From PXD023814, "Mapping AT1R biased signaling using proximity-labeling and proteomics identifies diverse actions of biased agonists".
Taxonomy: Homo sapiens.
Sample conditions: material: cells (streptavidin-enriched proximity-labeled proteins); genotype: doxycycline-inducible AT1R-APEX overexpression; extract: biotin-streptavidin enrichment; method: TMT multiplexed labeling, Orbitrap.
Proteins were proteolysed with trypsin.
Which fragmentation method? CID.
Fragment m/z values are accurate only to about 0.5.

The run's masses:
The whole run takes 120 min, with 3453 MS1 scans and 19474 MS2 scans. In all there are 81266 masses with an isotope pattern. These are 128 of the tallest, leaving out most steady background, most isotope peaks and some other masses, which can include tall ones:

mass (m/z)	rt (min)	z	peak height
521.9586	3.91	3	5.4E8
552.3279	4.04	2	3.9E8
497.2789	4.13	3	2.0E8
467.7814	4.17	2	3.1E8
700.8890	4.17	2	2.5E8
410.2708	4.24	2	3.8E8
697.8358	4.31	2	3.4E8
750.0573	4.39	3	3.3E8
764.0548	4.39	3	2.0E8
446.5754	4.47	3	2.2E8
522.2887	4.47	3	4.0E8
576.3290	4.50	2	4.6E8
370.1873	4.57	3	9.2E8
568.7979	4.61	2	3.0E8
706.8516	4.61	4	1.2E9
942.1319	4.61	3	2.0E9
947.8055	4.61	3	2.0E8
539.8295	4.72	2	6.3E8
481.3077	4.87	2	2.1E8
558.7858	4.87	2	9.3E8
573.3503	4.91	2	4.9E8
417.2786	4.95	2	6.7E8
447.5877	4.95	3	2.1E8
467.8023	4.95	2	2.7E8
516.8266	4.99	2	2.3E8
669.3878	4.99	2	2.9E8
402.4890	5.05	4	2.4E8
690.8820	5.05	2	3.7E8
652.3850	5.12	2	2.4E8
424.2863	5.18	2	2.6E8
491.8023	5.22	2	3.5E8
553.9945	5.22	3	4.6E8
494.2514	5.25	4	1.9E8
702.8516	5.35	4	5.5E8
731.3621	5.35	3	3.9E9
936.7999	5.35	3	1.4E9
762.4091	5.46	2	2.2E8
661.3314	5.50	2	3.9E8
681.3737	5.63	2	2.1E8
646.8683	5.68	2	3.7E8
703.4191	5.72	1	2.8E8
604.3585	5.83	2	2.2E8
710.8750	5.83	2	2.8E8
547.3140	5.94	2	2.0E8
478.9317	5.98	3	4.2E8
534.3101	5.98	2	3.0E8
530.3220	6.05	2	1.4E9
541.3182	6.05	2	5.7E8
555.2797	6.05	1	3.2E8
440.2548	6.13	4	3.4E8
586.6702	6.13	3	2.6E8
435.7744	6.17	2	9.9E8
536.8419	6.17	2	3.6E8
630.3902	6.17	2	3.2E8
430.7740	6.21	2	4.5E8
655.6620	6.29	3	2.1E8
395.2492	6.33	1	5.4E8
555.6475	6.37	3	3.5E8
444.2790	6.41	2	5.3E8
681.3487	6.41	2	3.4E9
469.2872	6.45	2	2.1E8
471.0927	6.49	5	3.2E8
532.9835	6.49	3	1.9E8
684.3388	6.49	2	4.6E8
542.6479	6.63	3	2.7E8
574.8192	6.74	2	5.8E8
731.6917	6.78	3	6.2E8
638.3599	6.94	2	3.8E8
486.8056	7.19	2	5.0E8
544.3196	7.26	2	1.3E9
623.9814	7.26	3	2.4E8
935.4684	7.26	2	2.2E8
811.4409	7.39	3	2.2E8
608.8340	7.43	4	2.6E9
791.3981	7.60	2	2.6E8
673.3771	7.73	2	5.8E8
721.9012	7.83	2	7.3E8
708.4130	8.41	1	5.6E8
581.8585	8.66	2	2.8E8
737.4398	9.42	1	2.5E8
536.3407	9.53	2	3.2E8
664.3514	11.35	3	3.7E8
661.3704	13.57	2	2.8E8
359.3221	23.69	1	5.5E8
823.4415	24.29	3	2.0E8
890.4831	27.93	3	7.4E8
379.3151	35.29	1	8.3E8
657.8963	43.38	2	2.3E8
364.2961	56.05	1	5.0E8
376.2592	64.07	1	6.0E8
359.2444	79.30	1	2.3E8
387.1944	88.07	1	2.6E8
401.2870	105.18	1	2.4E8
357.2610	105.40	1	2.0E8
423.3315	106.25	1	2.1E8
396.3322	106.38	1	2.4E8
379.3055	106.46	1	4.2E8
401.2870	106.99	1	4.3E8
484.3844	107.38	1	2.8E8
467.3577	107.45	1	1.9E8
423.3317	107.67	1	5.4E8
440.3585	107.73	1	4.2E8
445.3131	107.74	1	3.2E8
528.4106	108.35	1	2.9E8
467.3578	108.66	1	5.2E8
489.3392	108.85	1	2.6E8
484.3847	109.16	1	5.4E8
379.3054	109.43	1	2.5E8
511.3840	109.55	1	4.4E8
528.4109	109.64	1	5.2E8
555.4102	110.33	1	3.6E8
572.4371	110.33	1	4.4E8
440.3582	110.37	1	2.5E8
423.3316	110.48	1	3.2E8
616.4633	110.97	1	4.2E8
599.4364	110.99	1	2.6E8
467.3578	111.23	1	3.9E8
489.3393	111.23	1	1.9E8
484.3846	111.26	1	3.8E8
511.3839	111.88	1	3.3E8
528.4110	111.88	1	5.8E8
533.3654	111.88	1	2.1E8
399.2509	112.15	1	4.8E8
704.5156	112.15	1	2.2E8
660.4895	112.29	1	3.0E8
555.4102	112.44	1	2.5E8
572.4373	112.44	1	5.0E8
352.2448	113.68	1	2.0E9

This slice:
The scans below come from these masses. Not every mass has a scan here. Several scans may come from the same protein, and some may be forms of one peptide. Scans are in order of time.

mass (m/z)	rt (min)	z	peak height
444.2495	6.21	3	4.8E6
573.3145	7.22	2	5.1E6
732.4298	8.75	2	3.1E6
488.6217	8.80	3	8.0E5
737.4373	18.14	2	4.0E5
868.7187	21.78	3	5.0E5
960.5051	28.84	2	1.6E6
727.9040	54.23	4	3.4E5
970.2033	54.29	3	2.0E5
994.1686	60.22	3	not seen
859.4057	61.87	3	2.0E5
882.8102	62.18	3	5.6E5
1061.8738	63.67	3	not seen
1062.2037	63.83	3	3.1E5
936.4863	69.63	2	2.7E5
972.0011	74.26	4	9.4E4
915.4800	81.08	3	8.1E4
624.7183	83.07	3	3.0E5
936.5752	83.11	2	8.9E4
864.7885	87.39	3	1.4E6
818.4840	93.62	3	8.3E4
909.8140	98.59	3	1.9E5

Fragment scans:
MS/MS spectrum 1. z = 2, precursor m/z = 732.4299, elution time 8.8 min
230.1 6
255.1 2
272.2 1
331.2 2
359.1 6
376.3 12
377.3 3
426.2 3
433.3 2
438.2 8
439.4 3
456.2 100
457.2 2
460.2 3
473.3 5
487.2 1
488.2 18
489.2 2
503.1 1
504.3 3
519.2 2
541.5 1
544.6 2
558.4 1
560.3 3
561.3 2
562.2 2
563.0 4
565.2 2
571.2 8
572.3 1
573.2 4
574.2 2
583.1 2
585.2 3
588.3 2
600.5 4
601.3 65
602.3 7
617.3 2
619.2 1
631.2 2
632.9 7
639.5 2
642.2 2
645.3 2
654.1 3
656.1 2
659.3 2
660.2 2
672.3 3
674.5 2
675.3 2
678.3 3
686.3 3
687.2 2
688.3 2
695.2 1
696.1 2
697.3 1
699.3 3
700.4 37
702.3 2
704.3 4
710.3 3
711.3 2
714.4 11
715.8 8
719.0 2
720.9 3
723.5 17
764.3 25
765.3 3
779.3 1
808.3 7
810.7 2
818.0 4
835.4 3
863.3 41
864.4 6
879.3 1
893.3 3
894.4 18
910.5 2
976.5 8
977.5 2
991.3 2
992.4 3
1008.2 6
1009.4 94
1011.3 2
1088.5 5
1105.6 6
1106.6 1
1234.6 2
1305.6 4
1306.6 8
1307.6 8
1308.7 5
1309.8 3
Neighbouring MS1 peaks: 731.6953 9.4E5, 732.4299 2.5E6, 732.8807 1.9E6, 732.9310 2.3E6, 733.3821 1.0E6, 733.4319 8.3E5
Matched peaks:
376.3,y(1)
504.3,y(2)
764.3,y(4)
976.5,y(6)
1105.6,y(7)
488.2,b(2)
700.4,b(4)
331.2,a(1)
460.2,a(2)
573.2,a(3)
835.4,a(5)
601.3,y(3) or b(3)
863.3,y(5) or b(5)
723.5,p-H2O(2+)
377.3,y(1) iso1
489.2,b(2) iso1
765.3,y(4) iso1
977.5,y(6) iso1
1106.6,y(7) iso1
Likeliest peptide: [+229.1629]-EEIVYPQK[+229.1629] (prob. 99%)

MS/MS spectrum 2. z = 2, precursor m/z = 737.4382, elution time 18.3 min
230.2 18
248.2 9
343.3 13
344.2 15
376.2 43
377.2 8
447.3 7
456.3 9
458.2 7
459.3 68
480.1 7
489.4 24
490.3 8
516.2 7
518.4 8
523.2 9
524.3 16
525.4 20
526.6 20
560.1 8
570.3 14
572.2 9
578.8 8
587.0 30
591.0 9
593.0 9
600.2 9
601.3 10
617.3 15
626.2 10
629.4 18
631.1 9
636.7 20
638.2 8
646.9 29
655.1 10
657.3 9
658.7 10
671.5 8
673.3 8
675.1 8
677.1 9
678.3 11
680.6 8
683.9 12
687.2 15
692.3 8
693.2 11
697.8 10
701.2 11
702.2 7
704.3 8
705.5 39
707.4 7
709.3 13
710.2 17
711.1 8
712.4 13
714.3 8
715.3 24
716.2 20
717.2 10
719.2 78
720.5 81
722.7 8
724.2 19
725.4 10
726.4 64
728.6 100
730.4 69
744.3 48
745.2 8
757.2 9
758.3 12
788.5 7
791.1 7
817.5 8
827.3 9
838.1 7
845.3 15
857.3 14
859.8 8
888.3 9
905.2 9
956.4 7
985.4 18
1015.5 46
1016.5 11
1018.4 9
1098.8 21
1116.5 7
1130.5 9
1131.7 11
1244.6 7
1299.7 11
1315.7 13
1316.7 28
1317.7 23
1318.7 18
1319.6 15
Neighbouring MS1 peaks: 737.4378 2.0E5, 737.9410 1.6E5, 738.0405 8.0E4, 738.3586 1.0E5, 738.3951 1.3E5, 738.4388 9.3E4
Matched peaks:
376.2,y(1)
489.4,y(2)
617.3,y(3)
730.4,y(4)
845.3,y(5)
480.1,y(6)(2+)
1015.5,y(7)
1130.5,y(8)
344.2,b(1)
459.3,b(2)
516.2,b(3)
629.4,b(4)
744.3,b(5)
857.3,b(6)
985.4,b(7)
726.4,b(5)-H2O
728.6,p-H2O(2+)
377.2,y(1) iso1
490.3,y(2) iso1
745.2,b(5) iso1
1016.5,y(7) iso1
Likeliest peptide: [+229.1629]-NDGLDIQLK[+229.1629] (prob. 99%)

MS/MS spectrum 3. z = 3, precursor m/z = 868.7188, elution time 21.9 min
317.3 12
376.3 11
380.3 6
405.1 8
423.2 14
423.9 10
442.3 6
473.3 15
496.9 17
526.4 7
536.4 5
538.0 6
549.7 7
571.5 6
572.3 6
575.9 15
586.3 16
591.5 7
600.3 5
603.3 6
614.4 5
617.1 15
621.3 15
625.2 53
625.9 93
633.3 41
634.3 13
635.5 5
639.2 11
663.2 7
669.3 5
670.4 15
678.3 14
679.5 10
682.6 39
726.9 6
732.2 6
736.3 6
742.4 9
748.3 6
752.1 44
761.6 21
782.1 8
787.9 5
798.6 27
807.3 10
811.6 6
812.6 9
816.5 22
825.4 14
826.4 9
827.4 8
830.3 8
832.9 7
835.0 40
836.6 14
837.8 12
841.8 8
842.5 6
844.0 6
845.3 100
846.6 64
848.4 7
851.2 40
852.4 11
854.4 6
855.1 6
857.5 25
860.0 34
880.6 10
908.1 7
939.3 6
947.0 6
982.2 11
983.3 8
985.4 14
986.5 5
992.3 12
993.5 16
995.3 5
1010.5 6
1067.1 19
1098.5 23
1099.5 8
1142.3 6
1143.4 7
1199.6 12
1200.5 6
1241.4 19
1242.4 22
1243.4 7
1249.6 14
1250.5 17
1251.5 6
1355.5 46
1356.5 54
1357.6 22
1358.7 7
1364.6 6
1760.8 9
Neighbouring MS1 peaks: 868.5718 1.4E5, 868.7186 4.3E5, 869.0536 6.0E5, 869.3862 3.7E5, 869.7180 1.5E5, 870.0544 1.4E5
Matched peaks:
376.3,y(1)
633.3,y(3)
317.3,y(3)(2+)
748.3,y(4)
845.3,y(5)
423.2,y(5)(2+)
992.3,y(6)
496.9,y(6)(2+)
1249.6,y(8)
625.2,y(8)(2+)
682.6,y(9)(2+)
732.2,y(10)(2+)
663.2,b(4)
982.2,b(7)
1142.3,b(8)
1241.4,b(9)
621.3,b(9)(2+)
1355.5,b(10)
678.3,b(10)(2+)
726.9,b(11)(2+)
880.6,b(13)(2+)
669.3,b(10)-H2O(2+)
807.3,a(6) or b(12)(2+)
634.3,y(3) iso1
983.3,b(7) iso1
Likeliest peptide: [+229.1629]-GC[+57.0215]SEGDFC[+57.0215]VNPC[+57.0215]FPDPC[+57.0215]K[+229.1629] (prob. 99%)

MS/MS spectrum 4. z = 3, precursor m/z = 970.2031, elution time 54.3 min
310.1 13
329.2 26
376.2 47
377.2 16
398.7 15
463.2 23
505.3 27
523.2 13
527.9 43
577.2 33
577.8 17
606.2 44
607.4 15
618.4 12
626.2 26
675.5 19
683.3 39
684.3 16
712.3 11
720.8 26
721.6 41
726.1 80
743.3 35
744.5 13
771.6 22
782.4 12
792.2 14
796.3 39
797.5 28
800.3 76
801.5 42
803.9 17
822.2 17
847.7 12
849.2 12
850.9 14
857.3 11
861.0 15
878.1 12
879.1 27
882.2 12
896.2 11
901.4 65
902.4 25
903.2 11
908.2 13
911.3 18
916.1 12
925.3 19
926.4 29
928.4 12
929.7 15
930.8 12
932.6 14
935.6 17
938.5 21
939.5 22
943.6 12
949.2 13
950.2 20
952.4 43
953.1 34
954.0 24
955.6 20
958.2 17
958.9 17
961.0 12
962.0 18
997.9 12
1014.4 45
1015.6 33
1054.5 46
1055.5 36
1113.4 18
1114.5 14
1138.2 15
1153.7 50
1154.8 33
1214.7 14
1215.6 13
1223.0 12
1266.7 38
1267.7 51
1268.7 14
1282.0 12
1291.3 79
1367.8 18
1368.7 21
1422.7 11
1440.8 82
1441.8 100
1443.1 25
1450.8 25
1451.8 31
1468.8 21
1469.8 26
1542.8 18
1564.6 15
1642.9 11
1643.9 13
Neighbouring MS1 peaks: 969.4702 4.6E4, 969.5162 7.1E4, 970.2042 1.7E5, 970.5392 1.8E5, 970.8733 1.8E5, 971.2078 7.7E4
Matched peaks:
376.2,y(1)
505.3,y(2)
606.2,y(3)
743.3,y(4)
800.3,y(5)
901.4,y(6)
1014.4,y(7)
1214.7,y(9)
1440.8,y(11)
720.8,y(11)(2+)
771.6,y(12)(2+)
1642.9,y(13)
928.4,y(15)(2+)
329.2,b(1)
626.2,b(4)
683.3,b(5)
796.3,b(6)
1054.5,b(8)
527.9,b(8)(2+)
1153.7,b(9)
1266.7,b(10)
1367.8,b(11)
1468.8,b(12)
782.4,y(5)-H2O
675.5,b(11)-H2O(2+)
1450.8,b(12)-H2O
726.1,b(12)-H2O(2+)
1113.4,y(18)(2+) or y(8)
377.2,y(1) iso1
607.4,y(3) iso1
744.5,y(4) iso1
902.4,y(6) iso1
1015.6,y(7) iso1
1055.5,b(8) iso1
1154.8,b(9) iso1
1215.6,y(9) iso1
1643.9,y(13) iso1
Likeliest peptide: [+229.1629]-VPAEGLEEVLTTPETVLTGHTEK[+229.1629] (prob. 99%)

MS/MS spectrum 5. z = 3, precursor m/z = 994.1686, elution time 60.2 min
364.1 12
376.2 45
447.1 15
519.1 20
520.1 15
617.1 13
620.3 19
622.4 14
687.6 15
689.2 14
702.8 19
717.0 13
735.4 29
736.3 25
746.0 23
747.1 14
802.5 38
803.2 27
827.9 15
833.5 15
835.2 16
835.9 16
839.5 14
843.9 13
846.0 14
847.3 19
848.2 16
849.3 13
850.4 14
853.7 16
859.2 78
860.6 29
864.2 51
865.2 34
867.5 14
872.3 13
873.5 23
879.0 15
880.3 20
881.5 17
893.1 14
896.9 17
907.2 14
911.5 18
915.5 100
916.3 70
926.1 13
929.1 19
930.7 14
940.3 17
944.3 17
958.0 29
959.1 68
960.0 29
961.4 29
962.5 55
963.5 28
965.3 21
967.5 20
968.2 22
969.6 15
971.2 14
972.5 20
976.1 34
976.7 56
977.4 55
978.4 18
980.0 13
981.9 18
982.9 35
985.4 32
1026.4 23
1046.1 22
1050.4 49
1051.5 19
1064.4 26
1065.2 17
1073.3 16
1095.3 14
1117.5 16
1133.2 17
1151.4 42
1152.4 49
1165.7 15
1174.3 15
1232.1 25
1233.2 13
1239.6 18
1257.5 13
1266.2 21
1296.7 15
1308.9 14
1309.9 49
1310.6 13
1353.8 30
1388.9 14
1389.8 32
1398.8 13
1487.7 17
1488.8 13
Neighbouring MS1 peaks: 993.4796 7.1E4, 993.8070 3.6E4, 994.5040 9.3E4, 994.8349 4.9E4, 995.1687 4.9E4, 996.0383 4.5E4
Matched peaks:
519.1,y(4)
620.3,y(5)
735.4,y(6)
864.2,y(7)
1064.4,y(9)
1050.4,b(8)
859.2,b(14)(2+)
959.1,b(16)(2+)
847.3,y(7)-NH3
689.2,y(12)(2+) or b(11)(2+)
746.0,y(13)(2+) or b(12)(2+)
802.5,y(14)(2+) or b(13)(2+)
915.5,y(16)(2+) or b(15)(2+)
1151.4,y(10) or b(9)
865.2,y(7) iso1
1051.5,b(8) iso1
1065.2,y(9) iso1
Likeliest peptide: [+229.1629]-ISGESMESTPELLLISSLEDTNETR (prob. 99%)

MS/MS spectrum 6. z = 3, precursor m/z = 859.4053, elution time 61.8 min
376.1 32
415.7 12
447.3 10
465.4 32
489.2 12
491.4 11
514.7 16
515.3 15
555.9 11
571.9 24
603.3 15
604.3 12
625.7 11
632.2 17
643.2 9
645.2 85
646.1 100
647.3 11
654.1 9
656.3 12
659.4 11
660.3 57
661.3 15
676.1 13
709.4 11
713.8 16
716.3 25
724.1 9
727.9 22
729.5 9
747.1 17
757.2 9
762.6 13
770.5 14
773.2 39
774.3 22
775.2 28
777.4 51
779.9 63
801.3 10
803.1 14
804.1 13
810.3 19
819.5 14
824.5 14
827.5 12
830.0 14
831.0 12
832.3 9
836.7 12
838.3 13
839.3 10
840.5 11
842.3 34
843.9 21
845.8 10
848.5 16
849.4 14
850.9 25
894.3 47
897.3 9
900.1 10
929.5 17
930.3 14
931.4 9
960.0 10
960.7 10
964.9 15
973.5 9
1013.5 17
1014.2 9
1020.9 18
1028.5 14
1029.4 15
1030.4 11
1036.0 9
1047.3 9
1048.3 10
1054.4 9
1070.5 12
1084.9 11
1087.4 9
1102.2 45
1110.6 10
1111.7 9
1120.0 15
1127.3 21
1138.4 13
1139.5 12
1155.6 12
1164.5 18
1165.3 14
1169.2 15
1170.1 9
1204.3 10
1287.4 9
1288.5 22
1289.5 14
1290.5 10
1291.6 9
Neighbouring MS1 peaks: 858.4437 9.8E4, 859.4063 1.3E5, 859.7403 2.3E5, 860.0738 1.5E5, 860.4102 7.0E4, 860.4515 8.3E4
Matched peaks:
773.2,b(5)
929.5,b(7)
465.4,b(7)(2+)
1028.5,b(8)
645.2,b(4) or b(10)(2+)
774.3,b(5) iso1
Likeliest peptide: [+229.1629]-DTAQQGVVNFPYDDFIQC[+57.0215]VM (prob. 70%)

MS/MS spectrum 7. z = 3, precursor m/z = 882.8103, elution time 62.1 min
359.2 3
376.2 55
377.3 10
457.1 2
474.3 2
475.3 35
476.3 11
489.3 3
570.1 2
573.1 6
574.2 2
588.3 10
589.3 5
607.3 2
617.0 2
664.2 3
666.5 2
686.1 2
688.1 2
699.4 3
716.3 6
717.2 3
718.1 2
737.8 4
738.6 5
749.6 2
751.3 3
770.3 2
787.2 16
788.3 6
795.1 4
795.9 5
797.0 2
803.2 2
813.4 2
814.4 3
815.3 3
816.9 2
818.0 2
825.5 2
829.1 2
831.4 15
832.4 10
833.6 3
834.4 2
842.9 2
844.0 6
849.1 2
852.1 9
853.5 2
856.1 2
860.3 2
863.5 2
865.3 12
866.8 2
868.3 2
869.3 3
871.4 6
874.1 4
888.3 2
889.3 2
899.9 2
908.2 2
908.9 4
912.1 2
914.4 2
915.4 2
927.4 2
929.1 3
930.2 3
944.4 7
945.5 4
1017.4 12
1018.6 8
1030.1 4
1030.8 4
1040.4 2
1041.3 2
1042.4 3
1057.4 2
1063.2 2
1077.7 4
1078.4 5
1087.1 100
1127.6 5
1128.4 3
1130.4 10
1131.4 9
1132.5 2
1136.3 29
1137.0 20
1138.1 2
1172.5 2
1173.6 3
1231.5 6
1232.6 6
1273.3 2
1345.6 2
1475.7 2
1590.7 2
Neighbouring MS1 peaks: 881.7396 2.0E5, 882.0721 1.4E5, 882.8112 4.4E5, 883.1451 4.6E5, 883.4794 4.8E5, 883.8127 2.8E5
Matched peaks:
376.2,y(1)
475.3,y(2)
588.3,y(3)
716.3,y(4)
831.4,y(5)
944.4,y(6)
573.1,b(3)
787.2,b(5)
888.3,b(6)
1017.4,b(7)
1130.4,b(8)
1231.5,b(9)
1345.6,b(10)
737.8,b(11)(2+)
852.1,b(13)(2+)
1136.3,b(18)(2+)
813.4,y(5)-H2O
664.2,b(10)-H2O(2+)
377.3,y(1) iso1
476.3,y(2) iso1
574.2,b(3) iso1
589.3,y(3) iso1
717.2,y(4) iso1
788.3,b(5) iso1
832.4,y(5) iso1
945.5,y(6) iso1
1018.6,b(7) iso1
1232.6,b(9) iso1
Likeliest peptide: [+229.1629]-DDLDVTELTNEDLLDQLVK[+229.1629] (prob. 99%)

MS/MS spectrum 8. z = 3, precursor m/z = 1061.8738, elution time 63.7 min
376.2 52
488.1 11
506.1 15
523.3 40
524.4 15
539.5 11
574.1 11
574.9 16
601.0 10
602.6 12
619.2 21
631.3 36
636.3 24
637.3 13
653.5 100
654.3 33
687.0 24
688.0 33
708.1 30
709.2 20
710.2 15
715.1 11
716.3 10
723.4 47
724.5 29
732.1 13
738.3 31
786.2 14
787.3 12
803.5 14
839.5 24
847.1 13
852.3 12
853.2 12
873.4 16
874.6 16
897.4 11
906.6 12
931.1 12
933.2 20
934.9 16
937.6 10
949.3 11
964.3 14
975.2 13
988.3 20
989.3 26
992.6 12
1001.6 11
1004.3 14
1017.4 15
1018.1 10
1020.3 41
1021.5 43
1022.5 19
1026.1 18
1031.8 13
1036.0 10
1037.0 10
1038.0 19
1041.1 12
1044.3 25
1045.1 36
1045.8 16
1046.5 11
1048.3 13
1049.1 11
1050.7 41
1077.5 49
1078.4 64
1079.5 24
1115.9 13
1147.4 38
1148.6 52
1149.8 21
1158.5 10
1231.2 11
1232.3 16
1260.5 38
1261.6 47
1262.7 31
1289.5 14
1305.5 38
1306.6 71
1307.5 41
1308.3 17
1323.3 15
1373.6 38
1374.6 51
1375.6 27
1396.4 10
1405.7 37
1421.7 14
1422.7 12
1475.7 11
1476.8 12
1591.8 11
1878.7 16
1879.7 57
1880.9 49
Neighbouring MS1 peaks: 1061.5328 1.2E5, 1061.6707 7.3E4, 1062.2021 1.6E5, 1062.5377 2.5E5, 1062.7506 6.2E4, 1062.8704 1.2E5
Matched peaks:
376.2,y(1)
523.3,y(2)
636.3,y(3)
723.4,y(4)
1077.5,y(8)
539.5,y(8)(2+)
1305.5,y(10)
653.5,y(10)(2+)
786.2,b(5)
1048.3,b(7)
1147.4,b(8)
1260.5,b(9)
1373.6,b(10)
1878.7,b(15)
988.3,b(16)(2+)
1231.2,b(21)(2+)
873.4,b(14)-H2O(2+)
931.1,b(15)-H2O(2+)
1045.1,b(17)-H2O(2+)
524.4,y(2) iso1
637.3,y(3) iso1
724.5,y(4) iso1
Likeliest peptide: [+229.1629]-QNQDAFDVIITDSSDPMGPAESLFK[+229.1629] (prob. 99%)

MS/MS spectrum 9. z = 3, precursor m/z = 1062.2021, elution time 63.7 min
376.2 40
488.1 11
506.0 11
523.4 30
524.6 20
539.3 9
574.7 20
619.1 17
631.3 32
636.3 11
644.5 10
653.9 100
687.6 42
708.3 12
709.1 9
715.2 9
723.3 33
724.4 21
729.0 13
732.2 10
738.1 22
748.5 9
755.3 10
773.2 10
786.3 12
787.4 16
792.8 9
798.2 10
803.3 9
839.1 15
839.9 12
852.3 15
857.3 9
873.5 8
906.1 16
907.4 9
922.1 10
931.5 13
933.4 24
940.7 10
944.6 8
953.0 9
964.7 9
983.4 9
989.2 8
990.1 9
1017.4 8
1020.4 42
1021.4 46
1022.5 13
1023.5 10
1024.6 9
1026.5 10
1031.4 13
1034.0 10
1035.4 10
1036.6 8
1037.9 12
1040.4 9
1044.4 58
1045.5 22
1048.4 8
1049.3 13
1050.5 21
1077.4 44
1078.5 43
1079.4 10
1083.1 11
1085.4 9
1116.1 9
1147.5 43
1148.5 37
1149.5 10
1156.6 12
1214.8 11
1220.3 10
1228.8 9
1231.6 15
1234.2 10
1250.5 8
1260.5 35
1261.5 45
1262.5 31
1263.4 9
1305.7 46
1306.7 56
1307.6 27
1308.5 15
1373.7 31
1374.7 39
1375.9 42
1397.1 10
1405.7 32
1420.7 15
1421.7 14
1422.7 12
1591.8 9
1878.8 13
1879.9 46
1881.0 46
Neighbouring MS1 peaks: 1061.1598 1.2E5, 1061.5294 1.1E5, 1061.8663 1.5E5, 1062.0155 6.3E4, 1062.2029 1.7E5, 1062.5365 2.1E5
Matched peaks:
376.2,y(1)
523.4,y(2)
636.3,y(3)
723.3,y(4)
852.3,y(5)
1020.4,y(7)
1077.4,y(8)
539.3,y(8)(2+)
1305.7,y(10)
1420.7,y(11)
798.2,y(13)(2+)
906.1,y(15)(2+)
787.4,b(5)
1049.3,b(7)
1261.5,b(9)
631.3,b(9)(2+)
1374.7,b(10)
1879.9,b(15)
989.2,b(16)(2+)
1083.1,b(18)(2+)
1231.6,b(21)(2+)
1031.4,b(7)-H2O
931.5,b(15)-H2O(2+)
1021.4,a(7)
1262.5,b(9) iso1
1375.9,b(10) iso1
1421.7,y(11) iso1
1881.0,b(15) iso1
Likeliest peptide: [+229.1629]-QN[+0.9840]QDAFDVIITDSSDPMGPAESLFK[+229.1629] (prob. 35%); or [+229.1629]-QNQDAFDVIITDSSDPMGPAESLFK[+229.1629] selected as M+1 (prob. 25%); or [+229.1629]-QNQ[+0.9840]DAFDVIITDSSDPMGPAESLFK[+229.1629] (prob. 10%); or [+229.1629]-Q[+0.9840]NQDAFDVIITDSSDPMGPAESLFK[+229.1629] (prob. 5%)

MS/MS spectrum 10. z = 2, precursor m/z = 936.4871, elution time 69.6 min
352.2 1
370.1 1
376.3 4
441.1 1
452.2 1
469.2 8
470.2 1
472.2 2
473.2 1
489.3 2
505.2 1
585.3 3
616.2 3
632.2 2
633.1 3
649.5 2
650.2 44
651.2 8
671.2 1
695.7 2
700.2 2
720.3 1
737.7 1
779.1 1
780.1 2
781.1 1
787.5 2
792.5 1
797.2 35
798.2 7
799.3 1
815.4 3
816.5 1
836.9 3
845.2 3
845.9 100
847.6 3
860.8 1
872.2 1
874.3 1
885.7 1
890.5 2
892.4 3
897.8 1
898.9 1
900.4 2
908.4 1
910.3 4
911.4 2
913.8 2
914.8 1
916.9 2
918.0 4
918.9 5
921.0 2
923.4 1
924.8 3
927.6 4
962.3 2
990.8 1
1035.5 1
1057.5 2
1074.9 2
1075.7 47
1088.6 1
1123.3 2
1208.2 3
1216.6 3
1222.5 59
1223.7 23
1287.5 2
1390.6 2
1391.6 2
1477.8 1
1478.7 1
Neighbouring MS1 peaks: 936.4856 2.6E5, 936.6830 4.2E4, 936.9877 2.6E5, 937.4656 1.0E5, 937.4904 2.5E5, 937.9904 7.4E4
Matched peaks:
650.2,y(6)
797.2,y(7)
910.3,y(8)
585.3,b(3)
815.4,b(5)
962.3,b(6)
1222.5,b(8)
633.1,y(6)-NH3
892.4,y(8)-H2O
927.6,p-H2O(2+)
651.2,y(6) iso1
798.2,y(7) iso1
816.5,b(5) iso1
911.4,y(8) iso1
1223.7,b(8) iso1
Likeliest peptide: [+229.1629]-ELIDDFIFPASNVY (prob. 99%)

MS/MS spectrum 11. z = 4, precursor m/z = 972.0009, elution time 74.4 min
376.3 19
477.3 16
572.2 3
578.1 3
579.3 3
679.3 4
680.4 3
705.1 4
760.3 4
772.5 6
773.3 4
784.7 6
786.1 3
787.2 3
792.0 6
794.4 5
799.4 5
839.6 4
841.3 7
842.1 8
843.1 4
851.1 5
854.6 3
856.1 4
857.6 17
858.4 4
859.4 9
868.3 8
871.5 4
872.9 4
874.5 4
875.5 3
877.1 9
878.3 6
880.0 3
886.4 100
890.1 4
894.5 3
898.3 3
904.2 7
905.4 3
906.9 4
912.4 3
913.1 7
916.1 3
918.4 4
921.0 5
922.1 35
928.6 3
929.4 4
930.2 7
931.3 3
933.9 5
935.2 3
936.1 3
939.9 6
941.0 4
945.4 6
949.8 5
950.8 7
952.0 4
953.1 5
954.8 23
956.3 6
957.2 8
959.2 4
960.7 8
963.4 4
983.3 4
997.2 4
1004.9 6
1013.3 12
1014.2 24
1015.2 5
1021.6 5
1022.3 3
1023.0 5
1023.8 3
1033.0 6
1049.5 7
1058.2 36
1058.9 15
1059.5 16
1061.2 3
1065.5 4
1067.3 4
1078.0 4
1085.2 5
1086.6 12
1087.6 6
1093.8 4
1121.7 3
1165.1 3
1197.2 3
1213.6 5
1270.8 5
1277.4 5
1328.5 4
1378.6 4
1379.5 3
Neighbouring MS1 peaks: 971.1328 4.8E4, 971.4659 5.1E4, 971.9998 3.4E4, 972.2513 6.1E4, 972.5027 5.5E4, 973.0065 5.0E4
Matched peaks:
376.3,y(1)
477.3,y(2)
572.2,b(3)
772.5,b(5)
1086.6,b(20)(2+)
857.6,y(13)(2+) or a(6)
886.4,y(14)(2+) or b(15)(2+)
1058.2,y(18)(2+) or b(19)(2+)
Likeliest peptide: [+229.1629]-ENVSILAEDLEGSLASSVAGPNSESMIFETTTK[+229.1629] (prob. 90%)

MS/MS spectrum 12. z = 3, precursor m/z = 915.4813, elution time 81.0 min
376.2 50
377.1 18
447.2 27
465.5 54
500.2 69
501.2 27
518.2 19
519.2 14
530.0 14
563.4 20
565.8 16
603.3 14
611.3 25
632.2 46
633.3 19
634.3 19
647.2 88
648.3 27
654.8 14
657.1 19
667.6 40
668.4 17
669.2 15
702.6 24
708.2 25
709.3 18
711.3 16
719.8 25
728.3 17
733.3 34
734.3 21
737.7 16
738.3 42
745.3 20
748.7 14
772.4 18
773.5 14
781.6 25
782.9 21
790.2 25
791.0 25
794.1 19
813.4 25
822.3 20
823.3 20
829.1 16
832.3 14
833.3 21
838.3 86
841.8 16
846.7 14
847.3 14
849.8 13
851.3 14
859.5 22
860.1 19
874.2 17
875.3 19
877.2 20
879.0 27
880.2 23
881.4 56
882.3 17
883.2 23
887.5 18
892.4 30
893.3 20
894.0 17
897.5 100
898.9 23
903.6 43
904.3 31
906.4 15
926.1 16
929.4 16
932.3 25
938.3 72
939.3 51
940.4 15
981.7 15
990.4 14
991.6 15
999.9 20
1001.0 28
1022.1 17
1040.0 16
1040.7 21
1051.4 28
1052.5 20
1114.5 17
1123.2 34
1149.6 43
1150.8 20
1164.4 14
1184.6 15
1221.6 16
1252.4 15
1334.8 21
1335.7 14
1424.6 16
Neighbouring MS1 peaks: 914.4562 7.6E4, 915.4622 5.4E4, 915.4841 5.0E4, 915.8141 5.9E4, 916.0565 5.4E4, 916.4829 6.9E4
Matched peaks:
500.2,y(4)
647.2,y(5)
881.4,y(7)
938.3,y(8)
1051.4,y(9)
1164.4,y(10)
733.3,b(5)
990.4,b(8)
1221.6,b(10)
711.3,b(12)(2+)
903.6,b(16)(2+)
772.4,b(6)-H2O
501.2,y(4) iso1
648.3,y(5) iso1
734.3,b(5) iso1
882.3,y(7) iso1
939.3,y(8) iso1
1052.5,y(9) iso1
Likeliest peptide: [+229.1629]-YAVAVGSLC[+57.0215]ALSASLLGSM[+15.9949]FPMPR selected as M+1 (prob. 95%)

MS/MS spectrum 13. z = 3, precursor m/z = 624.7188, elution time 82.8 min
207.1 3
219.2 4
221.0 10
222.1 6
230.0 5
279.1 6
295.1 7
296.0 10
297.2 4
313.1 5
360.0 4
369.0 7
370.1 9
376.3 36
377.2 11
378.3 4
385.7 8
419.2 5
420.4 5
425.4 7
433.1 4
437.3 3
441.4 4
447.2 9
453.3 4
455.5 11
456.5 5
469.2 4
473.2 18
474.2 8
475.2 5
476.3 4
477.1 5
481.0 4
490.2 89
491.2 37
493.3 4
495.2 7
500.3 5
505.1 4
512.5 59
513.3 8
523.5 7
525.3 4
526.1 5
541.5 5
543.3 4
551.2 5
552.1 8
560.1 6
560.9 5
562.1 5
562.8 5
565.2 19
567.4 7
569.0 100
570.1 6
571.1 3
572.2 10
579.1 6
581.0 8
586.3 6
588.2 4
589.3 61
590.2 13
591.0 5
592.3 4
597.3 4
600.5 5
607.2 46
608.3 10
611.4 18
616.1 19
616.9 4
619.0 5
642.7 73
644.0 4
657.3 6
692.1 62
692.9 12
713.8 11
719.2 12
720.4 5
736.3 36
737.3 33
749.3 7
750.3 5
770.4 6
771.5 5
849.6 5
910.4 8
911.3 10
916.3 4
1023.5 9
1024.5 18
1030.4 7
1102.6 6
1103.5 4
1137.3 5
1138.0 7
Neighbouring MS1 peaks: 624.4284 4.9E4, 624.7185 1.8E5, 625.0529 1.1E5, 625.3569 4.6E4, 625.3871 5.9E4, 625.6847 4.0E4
Matched peaks:
376.3,y(1)
490.2,y(2)
589.3,y(3)
736.3,y(4)
910.4,b(6)
455.5,b(6)(2+)
1023.5,b(7)
512.5,b(7)(2+)
569.0,b(8)(2+)
642.7,b(9)(2+)
692.1,b(10)(2+)
572.2,y(3)-NH3
473.2,y(2)-NH3 or y(6)-NH3(2+)
377.2,y(1) iso1
491.2,y(2) iso1
590.2,y(3) iso1
Likeliest peptide: [+229.1629]-IGYIYALLFVNK[+229.1629] (prob. 99%)

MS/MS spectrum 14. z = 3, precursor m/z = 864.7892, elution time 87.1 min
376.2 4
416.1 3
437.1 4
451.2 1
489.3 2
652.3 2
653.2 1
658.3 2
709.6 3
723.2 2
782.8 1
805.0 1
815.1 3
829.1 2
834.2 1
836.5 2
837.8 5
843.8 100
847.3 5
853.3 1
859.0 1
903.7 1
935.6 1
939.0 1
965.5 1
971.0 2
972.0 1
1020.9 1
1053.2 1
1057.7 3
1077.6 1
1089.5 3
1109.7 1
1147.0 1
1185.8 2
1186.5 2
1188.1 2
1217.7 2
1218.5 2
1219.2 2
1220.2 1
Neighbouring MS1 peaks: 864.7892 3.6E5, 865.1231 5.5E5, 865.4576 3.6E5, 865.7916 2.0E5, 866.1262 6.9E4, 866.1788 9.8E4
Matched peaks:
376.2,y(1)
652.3,y(3)
723.2,y(4)
709.6,y(10)(2+)
1089.5,y(16)(2+)
416.1,b(2)
658.3,b(4)
653.2,y(3) iso1
Likeliest peptide: [+229.1629]-ADLEM[+15.9949]QIESLTEELAYLK[+229.1629] with a sodium ion in place of a proton (+21.982 Da) (unlocalised) (prob. 40%)

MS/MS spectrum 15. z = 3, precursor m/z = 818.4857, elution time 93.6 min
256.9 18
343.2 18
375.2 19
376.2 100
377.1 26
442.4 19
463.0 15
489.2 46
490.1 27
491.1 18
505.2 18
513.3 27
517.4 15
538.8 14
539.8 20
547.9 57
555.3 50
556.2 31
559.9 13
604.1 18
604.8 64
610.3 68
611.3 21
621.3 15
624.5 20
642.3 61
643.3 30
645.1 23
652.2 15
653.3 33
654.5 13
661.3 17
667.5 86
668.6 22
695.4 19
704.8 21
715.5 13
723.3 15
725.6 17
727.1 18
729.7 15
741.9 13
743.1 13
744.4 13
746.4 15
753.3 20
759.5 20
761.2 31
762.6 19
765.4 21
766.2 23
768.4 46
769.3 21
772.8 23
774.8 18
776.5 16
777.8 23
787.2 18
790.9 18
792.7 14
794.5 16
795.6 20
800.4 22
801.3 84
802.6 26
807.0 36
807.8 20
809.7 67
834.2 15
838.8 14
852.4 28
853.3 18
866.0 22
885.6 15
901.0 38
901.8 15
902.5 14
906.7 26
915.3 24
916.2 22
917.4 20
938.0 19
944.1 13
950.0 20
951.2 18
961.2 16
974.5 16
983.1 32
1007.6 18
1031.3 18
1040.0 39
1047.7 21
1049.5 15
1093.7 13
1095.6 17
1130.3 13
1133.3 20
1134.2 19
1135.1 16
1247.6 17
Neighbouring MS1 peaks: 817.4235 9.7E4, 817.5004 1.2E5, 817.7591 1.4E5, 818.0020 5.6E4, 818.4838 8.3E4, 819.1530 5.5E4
Matched peaks:
376.2,y(1)
513.3,y(2)
610.3,y(3)
667.5,y(4)
768.4,y(5)
744.4,y(11)(2+)
801.3,y(12)(2+)
906.7,y(14)(2+)
950.0,y(15)(2+)
343.2,b(1)
555.3,b(3)
642.3,b(4)
852.4,b(6)
547.9,b(8)(2+)
1040.0,b(17)(2+)
761.2,b(12)-H2O(2+)
604.8,b(9)(2+) or y(14)(3+)
377.1,y(1) iso1
611.3,y(3) iso1
643.3,b(4) iso1
668.6,y(4) iso1
769.3,y(5) iso1
853.3,b(6) iso1
Likeliest peptide: [+229.1629]-LVISPLNQLLSMFTGPHK[+229.1629] (prob. 99%)

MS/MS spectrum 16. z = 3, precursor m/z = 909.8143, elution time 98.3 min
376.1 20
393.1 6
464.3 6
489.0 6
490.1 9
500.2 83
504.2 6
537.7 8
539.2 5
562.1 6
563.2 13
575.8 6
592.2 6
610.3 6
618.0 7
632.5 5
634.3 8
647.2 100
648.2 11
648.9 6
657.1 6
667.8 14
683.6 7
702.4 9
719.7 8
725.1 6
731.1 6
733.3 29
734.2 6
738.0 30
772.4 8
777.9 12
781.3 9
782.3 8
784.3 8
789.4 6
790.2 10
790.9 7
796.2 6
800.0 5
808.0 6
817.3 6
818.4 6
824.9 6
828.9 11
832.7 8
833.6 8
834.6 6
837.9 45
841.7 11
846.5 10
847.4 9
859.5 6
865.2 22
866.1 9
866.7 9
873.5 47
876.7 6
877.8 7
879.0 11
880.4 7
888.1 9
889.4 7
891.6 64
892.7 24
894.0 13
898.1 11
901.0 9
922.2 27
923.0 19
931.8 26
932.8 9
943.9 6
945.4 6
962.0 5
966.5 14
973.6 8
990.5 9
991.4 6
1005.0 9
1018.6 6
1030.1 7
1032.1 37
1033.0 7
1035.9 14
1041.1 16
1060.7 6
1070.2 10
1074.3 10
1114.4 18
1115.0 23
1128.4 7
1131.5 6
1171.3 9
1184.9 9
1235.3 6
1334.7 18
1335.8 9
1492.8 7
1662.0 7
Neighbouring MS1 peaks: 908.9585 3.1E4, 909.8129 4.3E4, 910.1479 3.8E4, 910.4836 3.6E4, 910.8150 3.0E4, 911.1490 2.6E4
Matched peaks:
500.2,y(4)
647.2,y(5)
865.2,y(7)
922.2,y(8)
789.4,y(15)(2+)
393.1,b(1)
464.3,b(2)
563.2,b(3)
634.3,b(4)
733.3,b(5)
990.5,b(8)
1334.7,b(11)
1492.8,b(13)
931.8,b(17)(2+)
1041.1,b(19)(2+)
1115.0,b(20)(2+)
1131.5,y(10)-NH3
772.4,b(6)-H2O
702.4,b(12)-H2O(2+)
738.0,b(13)-H2O(2+)
837.9,b(15)-H2O(2+)
966.5,b(18)-H2O(2+)
1032.1,b(19)-H2O(2+)
790.2,b(6) or b(14)(2+)
648.2,y(5) iso1
734.2,b(5) iso1
866.1,y(7) iso1
923.0,y(8) iso1
991.4,b(8) iso1
1335.8,b(11) iso1
Likeliest peptide: [+229.1629]-YAVAVGSLC[+57.0215]ALSASLLGSMFPMPR (prob. 99%)

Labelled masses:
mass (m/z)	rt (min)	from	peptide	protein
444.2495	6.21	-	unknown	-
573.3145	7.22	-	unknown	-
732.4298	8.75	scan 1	[+229.1629]-EEIVYPQK[+229.1629]	XPR1
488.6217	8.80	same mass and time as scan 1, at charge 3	[+229.1629]-EEIVYPQK[+229.1629]	XPR1
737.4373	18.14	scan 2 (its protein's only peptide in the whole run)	[+229.1629]-NDGLDIQLK[+229.1629]	DIAPH3 (rests on one peptide)
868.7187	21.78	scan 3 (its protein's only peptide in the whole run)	[+229.1629]-GC[+57.0215]SEGDFC[+57.0215]VNPC[+57.0215]FPDPC[+57.0215]K[+229.1629]	SLC30A1 (rests on one peptide)
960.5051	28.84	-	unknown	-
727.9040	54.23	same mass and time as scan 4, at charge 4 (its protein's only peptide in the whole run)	[+229.1629]-VPAEGLEEVLTTPETVLTGHTEK[+229.1629]	CORO7 (rests on one peptide)
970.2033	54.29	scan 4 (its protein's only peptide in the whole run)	[+229.1629]-VPAEGLEEVLTTPETVLTGHTEK[+229.1629]	CORO7 (rests on one peptide)
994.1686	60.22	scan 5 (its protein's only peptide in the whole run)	[+229.1629]-ISGESMESTPELLLISSLEDTNETR	DENND4A (rests on one peptide)
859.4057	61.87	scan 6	[+229.1629]-DTAQQGVVNFPYDDFIQC[+57.0215]VM (uncertain)	SRI, if the peptide is right
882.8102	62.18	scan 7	[+229.1629]-DDLDVTELTNEDLLDQLVK[+229.1629]	TMPO
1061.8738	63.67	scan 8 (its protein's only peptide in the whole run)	[+229.1629]-QNQDAFDVIITDSSDPMGPAESLFK[+229.1629]	SRM (rests on one peptide)
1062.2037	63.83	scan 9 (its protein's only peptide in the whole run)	[+229.1629]-QN[+0.9840]QDAFDVIITDSSDPMGPAESLFK[+229.1629] (only a guess)	SRM, if the peptide is right (rests on one peptide)
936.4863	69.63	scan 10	[+229.1629]-ELIDDFIFPASNVY	USP9X
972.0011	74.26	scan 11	[+229.1629]-ENVSILAEDLEGSLASSVAGPNSESMIFETTTK[+229.1629]	NUP133
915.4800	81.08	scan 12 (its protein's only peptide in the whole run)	[+229.1629]-YAVAVGSLC[+57.0215]ALSASLLGSM[+15.9949]FPMPR selected as M+1	SLC7A1 (rests on one peptide)
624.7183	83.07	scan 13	[+229.1629]-IGYIYALLFVNK[+229.1629]	LANCL1
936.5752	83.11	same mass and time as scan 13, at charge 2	[+229.1629]-IGYIYALLFVNK[+229.1629]	LANCL1
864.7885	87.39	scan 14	[+229.1629]-ADLEM[+15.9949]QIESLTEELAYLK[+229.1629] with a sodium ion in place of a proton (+21.982 Da) (unlocalised) (only a guess)	KRT10 (or a close relative), a contaminant, if the peptide is right
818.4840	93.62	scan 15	[+229.1629]-LVISPLNQLLSMFTGPHK[+229.1629]	DNMBP
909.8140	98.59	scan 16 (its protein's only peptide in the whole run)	[+229.1629]-YAVAVGSLC[+57.0215]ALSASLLGSMFPMPR	SLC7A1 (rests on one peptide)